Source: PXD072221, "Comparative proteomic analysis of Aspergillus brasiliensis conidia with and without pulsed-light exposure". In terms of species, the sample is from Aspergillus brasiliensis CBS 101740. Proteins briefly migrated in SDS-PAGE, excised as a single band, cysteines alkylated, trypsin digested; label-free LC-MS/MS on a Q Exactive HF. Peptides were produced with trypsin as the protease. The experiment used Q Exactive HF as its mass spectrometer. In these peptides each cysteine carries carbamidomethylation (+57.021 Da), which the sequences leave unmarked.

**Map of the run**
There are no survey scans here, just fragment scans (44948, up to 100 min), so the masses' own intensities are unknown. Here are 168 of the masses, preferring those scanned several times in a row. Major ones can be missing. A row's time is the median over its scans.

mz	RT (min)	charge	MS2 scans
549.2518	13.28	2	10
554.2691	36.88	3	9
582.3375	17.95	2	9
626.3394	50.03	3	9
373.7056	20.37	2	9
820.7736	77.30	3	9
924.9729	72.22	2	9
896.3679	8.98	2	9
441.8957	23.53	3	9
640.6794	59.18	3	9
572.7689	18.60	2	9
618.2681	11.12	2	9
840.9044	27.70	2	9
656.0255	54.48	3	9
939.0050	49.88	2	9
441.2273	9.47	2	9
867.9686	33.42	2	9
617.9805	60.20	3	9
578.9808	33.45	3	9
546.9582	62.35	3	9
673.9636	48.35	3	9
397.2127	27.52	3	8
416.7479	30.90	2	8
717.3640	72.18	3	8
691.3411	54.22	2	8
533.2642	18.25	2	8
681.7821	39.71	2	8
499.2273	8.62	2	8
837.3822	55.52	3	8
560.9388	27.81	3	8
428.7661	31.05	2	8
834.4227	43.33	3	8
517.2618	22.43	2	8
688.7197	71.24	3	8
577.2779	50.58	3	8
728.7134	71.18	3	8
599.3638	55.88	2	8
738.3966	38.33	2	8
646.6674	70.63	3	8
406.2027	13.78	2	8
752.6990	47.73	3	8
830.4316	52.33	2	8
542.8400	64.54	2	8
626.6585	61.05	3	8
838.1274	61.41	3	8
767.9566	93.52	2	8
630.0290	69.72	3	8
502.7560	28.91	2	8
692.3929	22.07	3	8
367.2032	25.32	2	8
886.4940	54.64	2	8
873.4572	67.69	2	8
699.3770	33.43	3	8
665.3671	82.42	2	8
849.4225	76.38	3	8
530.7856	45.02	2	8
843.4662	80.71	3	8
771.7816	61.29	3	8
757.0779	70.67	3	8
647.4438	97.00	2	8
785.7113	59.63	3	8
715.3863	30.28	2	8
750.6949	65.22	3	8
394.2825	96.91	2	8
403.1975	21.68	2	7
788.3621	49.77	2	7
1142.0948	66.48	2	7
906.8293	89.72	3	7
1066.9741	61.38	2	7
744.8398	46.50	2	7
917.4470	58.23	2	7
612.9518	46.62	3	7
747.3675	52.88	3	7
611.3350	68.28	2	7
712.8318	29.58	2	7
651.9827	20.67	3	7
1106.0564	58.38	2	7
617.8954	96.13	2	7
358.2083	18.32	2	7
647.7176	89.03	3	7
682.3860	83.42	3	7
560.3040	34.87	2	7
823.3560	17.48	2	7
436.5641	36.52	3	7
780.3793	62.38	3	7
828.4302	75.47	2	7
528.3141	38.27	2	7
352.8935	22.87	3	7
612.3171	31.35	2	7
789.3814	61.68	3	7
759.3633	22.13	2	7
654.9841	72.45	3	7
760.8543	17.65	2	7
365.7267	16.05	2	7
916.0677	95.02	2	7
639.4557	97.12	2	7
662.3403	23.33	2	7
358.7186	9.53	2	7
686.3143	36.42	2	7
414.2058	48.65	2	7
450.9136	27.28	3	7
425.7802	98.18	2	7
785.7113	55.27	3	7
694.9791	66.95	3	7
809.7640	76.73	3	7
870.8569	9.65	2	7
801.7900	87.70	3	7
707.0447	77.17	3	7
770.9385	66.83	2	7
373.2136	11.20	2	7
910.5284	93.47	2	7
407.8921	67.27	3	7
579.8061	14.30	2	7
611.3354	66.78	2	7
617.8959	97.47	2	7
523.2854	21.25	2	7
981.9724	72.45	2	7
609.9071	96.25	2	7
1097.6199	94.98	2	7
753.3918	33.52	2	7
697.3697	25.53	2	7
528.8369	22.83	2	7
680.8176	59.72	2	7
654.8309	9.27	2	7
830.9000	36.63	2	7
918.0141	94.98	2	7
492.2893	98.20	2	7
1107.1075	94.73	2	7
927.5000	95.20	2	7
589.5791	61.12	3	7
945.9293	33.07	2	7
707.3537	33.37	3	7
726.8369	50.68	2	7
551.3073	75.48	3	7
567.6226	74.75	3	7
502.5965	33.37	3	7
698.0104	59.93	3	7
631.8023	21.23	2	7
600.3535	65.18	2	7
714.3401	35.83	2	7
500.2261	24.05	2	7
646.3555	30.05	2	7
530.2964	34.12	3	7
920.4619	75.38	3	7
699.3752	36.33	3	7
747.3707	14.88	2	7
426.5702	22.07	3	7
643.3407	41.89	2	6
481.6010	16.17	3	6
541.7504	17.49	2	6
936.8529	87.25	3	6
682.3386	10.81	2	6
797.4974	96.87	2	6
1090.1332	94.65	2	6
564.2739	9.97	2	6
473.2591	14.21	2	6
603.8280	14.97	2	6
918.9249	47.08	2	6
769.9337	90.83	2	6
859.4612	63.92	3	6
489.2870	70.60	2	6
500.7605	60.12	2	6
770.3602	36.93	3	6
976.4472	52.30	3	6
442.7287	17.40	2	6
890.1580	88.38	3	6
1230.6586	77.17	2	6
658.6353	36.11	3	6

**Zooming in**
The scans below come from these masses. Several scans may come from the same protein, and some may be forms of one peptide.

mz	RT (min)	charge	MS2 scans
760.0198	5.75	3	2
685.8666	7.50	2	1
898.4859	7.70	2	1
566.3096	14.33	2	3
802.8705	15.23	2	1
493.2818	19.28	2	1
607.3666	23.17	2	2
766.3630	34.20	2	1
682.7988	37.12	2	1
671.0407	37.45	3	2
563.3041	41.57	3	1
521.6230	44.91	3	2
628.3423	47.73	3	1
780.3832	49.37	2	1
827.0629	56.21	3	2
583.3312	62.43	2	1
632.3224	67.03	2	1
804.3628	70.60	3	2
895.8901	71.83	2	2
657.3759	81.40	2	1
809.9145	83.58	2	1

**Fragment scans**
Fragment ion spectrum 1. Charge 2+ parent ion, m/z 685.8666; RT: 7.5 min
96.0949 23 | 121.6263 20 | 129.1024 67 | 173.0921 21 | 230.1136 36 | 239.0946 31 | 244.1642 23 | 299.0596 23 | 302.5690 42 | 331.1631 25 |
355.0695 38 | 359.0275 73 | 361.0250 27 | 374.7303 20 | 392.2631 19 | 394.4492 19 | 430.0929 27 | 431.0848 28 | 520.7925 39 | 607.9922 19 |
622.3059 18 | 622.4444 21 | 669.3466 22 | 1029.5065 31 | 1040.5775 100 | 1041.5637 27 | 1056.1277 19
Peak annotations:
129.1024 y1-H2O
230.1136 b3
244.1642 y2
331.1631 b4
520.7925 y11 2+
1040.5775 y11
ID: SAATPAGAAETAKPK
Match probability: 0.60
Other contenders: nothing close

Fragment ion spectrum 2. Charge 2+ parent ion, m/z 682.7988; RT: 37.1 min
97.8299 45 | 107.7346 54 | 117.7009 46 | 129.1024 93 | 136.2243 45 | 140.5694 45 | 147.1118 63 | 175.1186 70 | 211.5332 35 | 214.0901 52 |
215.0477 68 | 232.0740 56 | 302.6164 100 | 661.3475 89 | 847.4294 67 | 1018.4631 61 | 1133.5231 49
Peak annotations:
129.1024 y1-H2O
147.1118 y1
232.0740 b2
661.3475 y6
847.4294 y7
1133.5231 y10
ID: ACDGNWSDLAQK
Match probability: 0.90
Other contenders: nothing close

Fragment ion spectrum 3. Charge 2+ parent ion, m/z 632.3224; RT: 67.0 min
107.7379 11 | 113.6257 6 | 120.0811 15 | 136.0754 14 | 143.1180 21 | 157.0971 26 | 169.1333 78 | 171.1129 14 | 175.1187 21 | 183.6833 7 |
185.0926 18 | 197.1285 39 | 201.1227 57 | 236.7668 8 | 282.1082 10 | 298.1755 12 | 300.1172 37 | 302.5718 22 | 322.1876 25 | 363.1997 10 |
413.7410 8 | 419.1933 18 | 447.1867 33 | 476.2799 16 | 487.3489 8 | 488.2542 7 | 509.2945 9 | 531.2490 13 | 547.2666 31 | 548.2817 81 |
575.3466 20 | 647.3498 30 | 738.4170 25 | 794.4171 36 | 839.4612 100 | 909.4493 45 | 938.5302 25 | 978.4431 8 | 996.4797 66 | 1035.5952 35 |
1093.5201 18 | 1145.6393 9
Peak annotations:
120.0811 imm(F)
143.1180 a2
171.1129 b2
175.1187 y1
282.1082 int. PSD-H2O
300.1172 int. PSD
322.1876 y2
447.1867 int. PSDF
531.2490 y4-NH3
547.2666 y9 2+
548.2817 y4
647.3498 y5
794.4171 y6
909.4493 y7
996.4797 y8
1093.5201 y9
ID: VAPSDFVPEFR
Match probability: 0.99
Other contenders: nothing close
Probably mixed in: DIPVTYVLSTR/2 at m/z 632.35, with y3 363.1997, y4 476.2799, y5 575.3466, y6 738.4170, y7 839.4612, y8 938.5302

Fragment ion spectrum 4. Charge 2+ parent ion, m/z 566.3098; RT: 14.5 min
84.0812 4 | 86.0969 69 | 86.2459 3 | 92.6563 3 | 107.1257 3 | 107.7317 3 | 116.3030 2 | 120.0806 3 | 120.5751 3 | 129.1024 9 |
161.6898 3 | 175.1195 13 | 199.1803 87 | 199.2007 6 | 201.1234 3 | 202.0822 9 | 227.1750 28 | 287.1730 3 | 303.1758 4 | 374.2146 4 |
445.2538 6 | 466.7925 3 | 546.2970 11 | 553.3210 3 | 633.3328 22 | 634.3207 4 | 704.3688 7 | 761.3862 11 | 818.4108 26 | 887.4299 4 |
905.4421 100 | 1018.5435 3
Peak annotations:
86.0969 imm(L/I)
175.1195 y1
199.1803 a2
201.1234 int. LS
202.0822 int. SGG
227.1750 b2
303.1758 y2
374.2146 y3
445.2538 y4
546.2970 y5
633.3328 y6
704.3688 y7
761.3862 y8
818.4108 y9
887.4299 y10-H2O
905.4421 y10
1018.5435 y11
ID: LLSGGASTAAQR
Match probability: 0.99
Other contenders: nothing close

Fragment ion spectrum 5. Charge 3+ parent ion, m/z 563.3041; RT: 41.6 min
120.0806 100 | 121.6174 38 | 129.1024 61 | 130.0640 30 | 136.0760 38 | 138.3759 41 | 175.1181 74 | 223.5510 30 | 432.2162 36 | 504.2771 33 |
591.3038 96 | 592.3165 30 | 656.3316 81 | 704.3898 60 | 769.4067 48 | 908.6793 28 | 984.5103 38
Peak annotations:
175.1181 y1
504.2771 y4
591.3038 y5
656.3316 b5
704.3898 y6
769.4067 b6
984.5103 b8
ID: IRQEELSQLSTLDR
Match probability: 0.90
Other contenders: nothing close

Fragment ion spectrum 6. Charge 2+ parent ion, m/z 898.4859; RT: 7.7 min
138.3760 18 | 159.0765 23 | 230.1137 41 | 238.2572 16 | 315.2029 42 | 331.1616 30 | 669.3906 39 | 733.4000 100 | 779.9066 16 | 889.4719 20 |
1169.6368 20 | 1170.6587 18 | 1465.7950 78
Peak annotations:
159.0765 b2
230.1137 b3
315.2029 y3
331.1616 b4
669.3906 y6
733.4000 y15 2+
889.4719 p-H2O 2+
1169.6368 y11
1465.7950 y15
ID: SAATPAGAAETAKPKEPAK
Match probability: 0.90
Other contenders: nothing close

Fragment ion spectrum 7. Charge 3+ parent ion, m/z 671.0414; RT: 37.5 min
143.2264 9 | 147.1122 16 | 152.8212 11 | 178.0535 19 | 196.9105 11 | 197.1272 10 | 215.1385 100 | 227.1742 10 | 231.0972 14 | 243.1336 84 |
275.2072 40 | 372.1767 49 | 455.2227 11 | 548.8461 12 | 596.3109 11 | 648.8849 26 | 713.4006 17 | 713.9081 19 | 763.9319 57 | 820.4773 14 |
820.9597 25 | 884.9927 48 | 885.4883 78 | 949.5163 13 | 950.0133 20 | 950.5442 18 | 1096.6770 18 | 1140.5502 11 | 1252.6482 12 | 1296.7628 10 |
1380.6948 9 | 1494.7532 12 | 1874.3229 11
Peak annotations:
147.1122 y1
215.1385 a2
227.1742 int. II
231.0972 int. TE
243.1336 b2
275.2072 y2
372.1767 b3
548.8461 y9 2+
596.3109 int. PDRVQ
648.8849 y11 2+
713.4006 y12 2+
713.9081 y12 2+ M+1
763.9319 y13 2+
820.4773 y14 2+
884.9927 y15 2+
885.4883 y15 2+ M+1
949.5163 y16 2+
950.0133 y16 2+ M+1
1096.6770 y9
1296.7628 y11
ID: LEELTEAEPDRVQIIKK
Match probability: 0.99
Other contenders: nothing close

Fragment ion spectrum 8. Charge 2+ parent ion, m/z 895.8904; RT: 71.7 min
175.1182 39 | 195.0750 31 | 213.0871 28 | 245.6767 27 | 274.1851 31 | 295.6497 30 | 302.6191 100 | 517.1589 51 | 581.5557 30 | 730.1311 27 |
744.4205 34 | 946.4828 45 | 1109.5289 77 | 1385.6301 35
Peak annotations:
175.1182 y1
213.0871 b2-CH4SO
274.1851 y2
517.1589 b4-H2O
744.4205 y6
946.4828 y8
1109.5289 y9
1385.6301 y11
ID: EM(+15.99)EEFYSDWNGLVR
Match probability: 0.90
Other contenders: nothing close

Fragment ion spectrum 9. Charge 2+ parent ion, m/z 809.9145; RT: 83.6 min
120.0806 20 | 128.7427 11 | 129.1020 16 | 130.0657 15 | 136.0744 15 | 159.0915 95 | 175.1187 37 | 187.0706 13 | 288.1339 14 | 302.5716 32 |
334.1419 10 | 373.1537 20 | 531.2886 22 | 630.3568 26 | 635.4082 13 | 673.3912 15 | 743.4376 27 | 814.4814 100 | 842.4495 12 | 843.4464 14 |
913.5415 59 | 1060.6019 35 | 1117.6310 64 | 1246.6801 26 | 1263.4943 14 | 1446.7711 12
Peak annotations:
120.0806 imm(F)
159.0915 imm(W)
175.1187 y1
187.0706 b2
334.1419 int. EGF
373.1537 b3
531.2886 y4
630.3568 y5
743.4376 y6
814.4814 y7
913.5415 y8
1060.6019 y9
1117.6310 y10
1246.6801 y11
ID: GEWEGFVALVNLER
Match probability: 0.99
Other contenders: nothing close

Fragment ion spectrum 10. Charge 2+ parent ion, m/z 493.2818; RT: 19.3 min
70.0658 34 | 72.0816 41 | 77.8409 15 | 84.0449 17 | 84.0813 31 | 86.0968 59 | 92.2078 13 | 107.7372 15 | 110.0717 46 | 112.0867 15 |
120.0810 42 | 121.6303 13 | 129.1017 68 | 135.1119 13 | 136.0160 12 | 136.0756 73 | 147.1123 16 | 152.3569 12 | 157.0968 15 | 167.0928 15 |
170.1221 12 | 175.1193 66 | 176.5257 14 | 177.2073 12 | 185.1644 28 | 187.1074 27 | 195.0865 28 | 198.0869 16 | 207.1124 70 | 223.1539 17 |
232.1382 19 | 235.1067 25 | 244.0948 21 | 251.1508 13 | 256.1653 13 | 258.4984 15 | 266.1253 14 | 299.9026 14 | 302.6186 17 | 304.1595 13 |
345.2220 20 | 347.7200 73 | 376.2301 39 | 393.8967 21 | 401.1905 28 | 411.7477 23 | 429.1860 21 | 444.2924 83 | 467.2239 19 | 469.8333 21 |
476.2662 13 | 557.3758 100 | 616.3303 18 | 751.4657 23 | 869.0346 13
Peak annotations:
72.0816 imm(V)
86.0968 imm(L/I)
110.0717 imm(H)
112.0867 imm(R-NH3)
136.0756 imm(Y)
167.0928 int. GH-CO
175.1193 y1
195.0865 int. GH
207.1124 a2
223.1539 int. HI-CO
232.1382 y2
235.1067 b2
251.1508 int. HI
266.1253 int. AGH
345.2220 y3
347.7200 y6 2+
376.2301 y7 2+
401.1905 a4
411.7477 y8 2+
429.1860 b4
444.2924 y4
557.3758 y5
751.4657 y7
ID: YAGHIVIGR
Match probability: 0.99
Other contenders: nothing close

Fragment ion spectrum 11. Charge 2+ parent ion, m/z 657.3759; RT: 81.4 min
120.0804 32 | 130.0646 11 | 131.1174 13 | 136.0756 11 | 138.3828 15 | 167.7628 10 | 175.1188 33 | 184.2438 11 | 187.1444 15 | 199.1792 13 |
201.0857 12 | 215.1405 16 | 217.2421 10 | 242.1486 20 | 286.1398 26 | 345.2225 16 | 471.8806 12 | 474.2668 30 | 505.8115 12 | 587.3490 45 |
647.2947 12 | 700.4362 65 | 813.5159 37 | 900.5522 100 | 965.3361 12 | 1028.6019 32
Peak annotations:
175.1188 y1
201.0857 int. EA
242.1486 int. LQ
286.1398 b3
345.2225 y3
474.2668 y4
587.3490 y5
700.4362 y6
813.5159 y7
900.5522 y8
1028.6019 y9
ID: GDLQSILLEAVR
Match probability: 0.99
Other contenders: nothing close

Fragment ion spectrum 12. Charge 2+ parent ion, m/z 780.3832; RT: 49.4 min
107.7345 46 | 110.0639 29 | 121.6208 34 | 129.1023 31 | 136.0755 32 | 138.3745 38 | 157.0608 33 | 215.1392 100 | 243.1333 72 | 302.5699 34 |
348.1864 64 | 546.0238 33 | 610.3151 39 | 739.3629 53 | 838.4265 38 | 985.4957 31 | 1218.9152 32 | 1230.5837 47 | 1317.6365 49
Peak annotations:
129.1023 y1-H2O
136.0755 imm(Y)
215.1392 a2
243.1333 b2
348.1864 y4
610.3151 y6
739.3629 y7
838.4265 y8
985.4957 y9
1230.5837 y12
1317.6365 y13
ID: LESSGTFVEYVGSGK
Match probability: 0.99
Other contenders: nothing close

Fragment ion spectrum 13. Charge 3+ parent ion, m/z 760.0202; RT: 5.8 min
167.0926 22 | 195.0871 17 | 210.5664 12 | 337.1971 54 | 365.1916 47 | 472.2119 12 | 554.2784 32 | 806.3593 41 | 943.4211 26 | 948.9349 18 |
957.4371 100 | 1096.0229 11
Peak annotations:
167.0926 int. GH-CO
195.0871 int. GH
337.1971 a4
365.1916 b4
472.2119 y8 2+
554.2784 y5
806.3593 y7
943.4211 y8
957.4371 y18 2+
ID: GLGHPGSGQTSNELHHDGQHGR
Match probability: 0.60
Other contenders: nothing close

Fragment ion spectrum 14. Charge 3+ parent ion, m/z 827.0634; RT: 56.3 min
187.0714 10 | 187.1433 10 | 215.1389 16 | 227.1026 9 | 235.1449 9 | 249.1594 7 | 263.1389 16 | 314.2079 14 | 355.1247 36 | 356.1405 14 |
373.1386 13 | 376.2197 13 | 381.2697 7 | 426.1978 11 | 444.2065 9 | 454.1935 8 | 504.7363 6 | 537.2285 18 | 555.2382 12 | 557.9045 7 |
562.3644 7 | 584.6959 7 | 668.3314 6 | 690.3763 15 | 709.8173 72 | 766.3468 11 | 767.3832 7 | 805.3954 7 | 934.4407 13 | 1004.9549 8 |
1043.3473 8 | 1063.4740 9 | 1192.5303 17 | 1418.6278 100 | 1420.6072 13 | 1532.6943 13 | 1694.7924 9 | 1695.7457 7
Peak annotations:
187.0714 b2
187.1433 int. TI-CO
215.1389 int. TI
227.1026 int. PE
235.1449 int. VY-CO
263.1389 int. VY
314.2079 int. VTI
355.1247 b4-H2O
373.1386 b4
376.2197 int. IVY
454.1935 b5-H2O
555.2382 b6-H2O
668.3314 b7-H2O
690.3763 y6
709.8173 y12 2+
766.3468 y13 2+
767.3832 b8-H2O
805.3954 y7
934.4407 y8
1063.4740 y9
1192.5303 y10
1418.6278 y12
1694.7924 y14
ID: EGADVTIVYLPEEEEDAQDTKK
Match probability: 0.90
Other contenders: nothing close

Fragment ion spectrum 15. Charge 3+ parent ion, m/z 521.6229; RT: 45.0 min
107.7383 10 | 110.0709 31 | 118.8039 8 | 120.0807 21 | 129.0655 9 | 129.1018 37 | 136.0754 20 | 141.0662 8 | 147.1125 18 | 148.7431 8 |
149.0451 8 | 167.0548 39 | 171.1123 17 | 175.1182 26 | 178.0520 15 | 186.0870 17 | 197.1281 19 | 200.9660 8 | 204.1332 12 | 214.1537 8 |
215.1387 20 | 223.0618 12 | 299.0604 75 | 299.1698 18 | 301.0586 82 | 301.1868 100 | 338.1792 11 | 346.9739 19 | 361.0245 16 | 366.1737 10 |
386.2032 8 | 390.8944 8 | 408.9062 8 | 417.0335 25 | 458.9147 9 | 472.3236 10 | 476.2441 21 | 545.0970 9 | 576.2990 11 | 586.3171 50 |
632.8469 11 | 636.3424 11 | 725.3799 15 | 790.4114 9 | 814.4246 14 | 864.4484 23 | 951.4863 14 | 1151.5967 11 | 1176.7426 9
Peak annotations:
110.0709 imm(H)
129.1018 y1-H2O
147.1125 y1
171.1123 b2
204.1332 y2
299.1698 b3
301.1868 y3
338.1792 int. SLH
366.1737 int. HID
386.2032 int. GQIS
476.2441 y9 2+
576.2990 y11 2+
586.3171 y6
632.8469 y12 2+
725.3799 y14 2+
814.4246 y8
951.4863 y9
1151.5967 y11
ID: LGQISLHIDPSTPGK
Match probability: 0.99
Other contenders: nothing close

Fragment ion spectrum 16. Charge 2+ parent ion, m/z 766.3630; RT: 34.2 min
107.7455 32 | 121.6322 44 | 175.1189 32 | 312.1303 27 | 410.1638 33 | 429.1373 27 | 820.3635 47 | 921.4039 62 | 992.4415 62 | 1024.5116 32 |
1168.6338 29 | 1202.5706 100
Peak annotations:
175.1189 y1
312.1303 b3-H2O
410.1638 b4-NH3
820.3635 y6
921.4039 y7
992.4415 y8
1202.5706 y10
ID: QSNPIATVECQER
Match probability: 0.90
Other contenders: nothing close

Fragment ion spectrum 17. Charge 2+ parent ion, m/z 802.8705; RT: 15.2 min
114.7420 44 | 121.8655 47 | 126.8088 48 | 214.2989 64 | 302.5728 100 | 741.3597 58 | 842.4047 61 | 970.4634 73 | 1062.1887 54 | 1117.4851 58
Peak annotations:
741.3597 y6
842.4047 y7
970.4634 y9
1117.4851 y10
ID: ASDTLM(+15.99)GATSQDVHR
Match probability: 0.90
Other contenders: nothing close

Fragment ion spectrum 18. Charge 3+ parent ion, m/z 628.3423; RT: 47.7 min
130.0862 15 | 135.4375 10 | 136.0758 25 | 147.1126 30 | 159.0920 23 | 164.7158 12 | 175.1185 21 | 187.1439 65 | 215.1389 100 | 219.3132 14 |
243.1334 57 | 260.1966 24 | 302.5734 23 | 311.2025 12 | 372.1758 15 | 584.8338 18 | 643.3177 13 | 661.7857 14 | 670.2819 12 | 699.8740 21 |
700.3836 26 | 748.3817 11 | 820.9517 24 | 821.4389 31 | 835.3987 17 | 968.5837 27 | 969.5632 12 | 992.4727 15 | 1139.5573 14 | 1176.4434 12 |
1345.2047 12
Relative to scan 7, this peptide measures about 128.10 Da lighter. Shared peaks include scan 7's b2, b3 and y1. Shifted by that mass, divided by the ion's charge: scan 7's y9 to 968.5837 (y8 here), y11 2+ to 584.8338 (y10 2+ here), y15 2+ to 820.9517 (y14 2+ here).
Peak annotations:
130.0862 y1-NH3
147.1126 y1
187.1439 y3 2+
215.1389 a2
243.1334 b2
260.1966 y2
372.1758 b3
584.8338 y10 2+
820.9517 y14 2+
968.5837 y8
ID: LEELTEAEPDRVQIIK
Match probability: 0.99
Other contenders: nothing close

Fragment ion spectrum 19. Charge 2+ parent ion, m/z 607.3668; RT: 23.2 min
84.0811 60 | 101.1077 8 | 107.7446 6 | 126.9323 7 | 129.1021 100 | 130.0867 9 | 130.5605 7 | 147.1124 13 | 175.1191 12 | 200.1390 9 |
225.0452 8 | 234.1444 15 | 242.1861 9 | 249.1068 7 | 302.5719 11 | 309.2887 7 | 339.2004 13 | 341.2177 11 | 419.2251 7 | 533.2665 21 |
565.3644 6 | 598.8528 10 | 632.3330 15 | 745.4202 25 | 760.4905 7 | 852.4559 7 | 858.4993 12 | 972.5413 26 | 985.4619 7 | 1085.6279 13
Peak annotations:
84.0811 imm(K-NH3)
101.1077 a1
129.1021 y1-H2O
130.0867 y1-NH3
147.1124 y1
234.1444 y2
242.1861 b2
339.2004 b3-NH3
341.2177 int. LNI
419.2251 y4
533.2665 y5
565.3644 b5-NH3
598.8528 p-NH3 2+
632.3330 y6
745.4202 y7
858.4993 y8
972.5413 y9
1085.6279 y10
ID: KLNILVNNASK
Match probability: 0.99
Other contenders: nothing close

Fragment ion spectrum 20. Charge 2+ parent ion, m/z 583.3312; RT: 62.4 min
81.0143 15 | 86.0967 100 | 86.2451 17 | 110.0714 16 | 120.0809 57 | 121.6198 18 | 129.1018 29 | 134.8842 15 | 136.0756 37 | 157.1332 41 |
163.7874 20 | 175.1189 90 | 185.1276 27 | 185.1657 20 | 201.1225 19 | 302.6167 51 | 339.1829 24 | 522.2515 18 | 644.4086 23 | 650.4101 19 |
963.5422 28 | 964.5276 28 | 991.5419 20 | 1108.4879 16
Peak annotations: nothing assigned
ID: no confident match

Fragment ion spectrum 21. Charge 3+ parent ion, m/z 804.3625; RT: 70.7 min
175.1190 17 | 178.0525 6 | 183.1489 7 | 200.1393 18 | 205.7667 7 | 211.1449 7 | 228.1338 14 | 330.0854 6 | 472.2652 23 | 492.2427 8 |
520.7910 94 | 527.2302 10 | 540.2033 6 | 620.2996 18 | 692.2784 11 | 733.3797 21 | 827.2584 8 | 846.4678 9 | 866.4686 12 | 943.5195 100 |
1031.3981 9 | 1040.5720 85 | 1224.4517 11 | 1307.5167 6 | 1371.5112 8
Peak annotations:
175.1190 y1
472.2652 y9 2+
620.2996 y6
733.3797 y7
943.5195 y9
ID: HMLGMGAEYSEM(+15.99)DLPLTESGAR
Match probability: 0.15
Other contenders: HM(+15.99)LGMGAEYSEMDPLLTESGAR - 0.15; HMLGM(+15.99)GAEYSEMDLPLTESGAR - 0.15; HM(+15.99)LGMGAEYSEMDLPLTESGAR - 0.15

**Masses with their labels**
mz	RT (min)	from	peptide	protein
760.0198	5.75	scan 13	GLGHPGSGQTSNELHHDGQHGR (uncertain)	Uncharacterized protein (A0A1L9US92), if the peptide is right
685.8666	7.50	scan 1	SAATPAGAAETAKPK (uncertain)	fumarate reductase (NADH) (A0A1L9UJ02), if the peptide is right
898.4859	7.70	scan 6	SAATPAGAAETAKPKEPAK	fumarate reductase (NADH) (A0A1L9UJ02)
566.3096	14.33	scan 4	LLSGGASTAAQR	fumarate reductase (NADH) (A0A1L9UJ02)
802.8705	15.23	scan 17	ASDTLM(+15.99)GATSQDVHR	Uncharacterized protein (A0A1L9US92)
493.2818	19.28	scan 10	YAGHIVIGR	fumarate reductase (NADH) (A0A1L9UJ02)
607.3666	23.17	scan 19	KLNILVNNASK	Oxidoreductase (A0A1L9UMG6)
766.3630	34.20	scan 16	QSNPIATVECQER	WD40 repeat protein poxJ (A0A1L9UQT5)
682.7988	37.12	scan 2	ACDGNWSDLAQK	Dipeptidyl peptidase 3 (A0A1L9UIK4)
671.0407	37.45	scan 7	LEELTEAEPDRVQIIKK	fumarate reductase (NADH) (A0A1L9UJ02)
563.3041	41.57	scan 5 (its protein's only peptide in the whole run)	IRQEELSQLSTLDR	HIG1 domain-containing protein (A0A1L9UPV4) (rests on one peptide)
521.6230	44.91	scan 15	LGQISLHIDPSTPGK	fumarate reductase (NADH) (A0A1L9UJ02)
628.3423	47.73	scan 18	LEELTEAEPDRVQIIK	fumarate reductase (NADH) (A0A1L9UJ02)
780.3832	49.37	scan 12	LESSGTFVEYVGSGK	Oxidoreductase (A0A1L9UMG6)
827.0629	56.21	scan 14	EGADVTIVYLPEEEEDAQDTKK	Oxidoreductase (A0A1L9UMG6)
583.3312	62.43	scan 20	unassigned	-
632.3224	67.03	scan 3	VAPSDFVPEFR	Uncharacterized protein (A0A1L9US92)
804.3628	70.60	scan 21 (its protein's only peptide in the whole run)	HMLGMGAEYSEM(+15.99)DLPLTESGAR (only a guess)	Phospholipid-transporting ATPase (A0A1L9U6Q9), if the peptide is right (rests on one peptide)
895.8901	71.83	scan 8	EM(+15.99)EEFYSDWNGLVR	FAD-binding domain-containing protein (A0A1L9U2S0)
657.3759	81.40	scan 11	GDLQSILLEAVR	FAD-binding domain-containing protein (A0A1L9U2S0)
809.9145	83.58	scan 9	GEWEGFVALVNLER	Dipeptidyl peptidase 3 (A0A1L9UIK4)

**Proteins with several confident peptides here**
- Scans 2 and 9: 2 peptides of Dipeptidyl peptidase 3 (ASPBRDRAFT_44409, A0A1L9UIK4). These scans cover residues 73-84 and 328-341 of its 707 residues.
- Scans 3 and 17: 2 peptides of Uncharacterized protein (ASPBRDRAFT_452865, A0A1L9US92). These scans cover residues 39-49 and 94-108 of its 205 residues. Scan 13 may belong here too.
- Scans 4, 6, 7, 10, 15 and 18: 6 peptides of fumarate reductase (NADH) (ASPBRDRAFT_43079, A0A1L9UJ02). These scans cover residues 11-27, 336-362, 393-411 and 482-490 of its 500 residues. Scan 1 may belong here too.
- Scans 8 and 11: 2 peptides of FAD-binding domain-containing protein (ASPBRDRAFT_70072, A0A1L9U2S0). These scans cover residues 122-133 and 272-285 of its 449 residues.
- Scans 12, 14 and 19: 3 peptides of Oxidoreductase (ASPBRDRAFT_176417, A0A1L9UMG6). These scans cover residues 38-52, 78-99 and 134-144 of its 297 residues.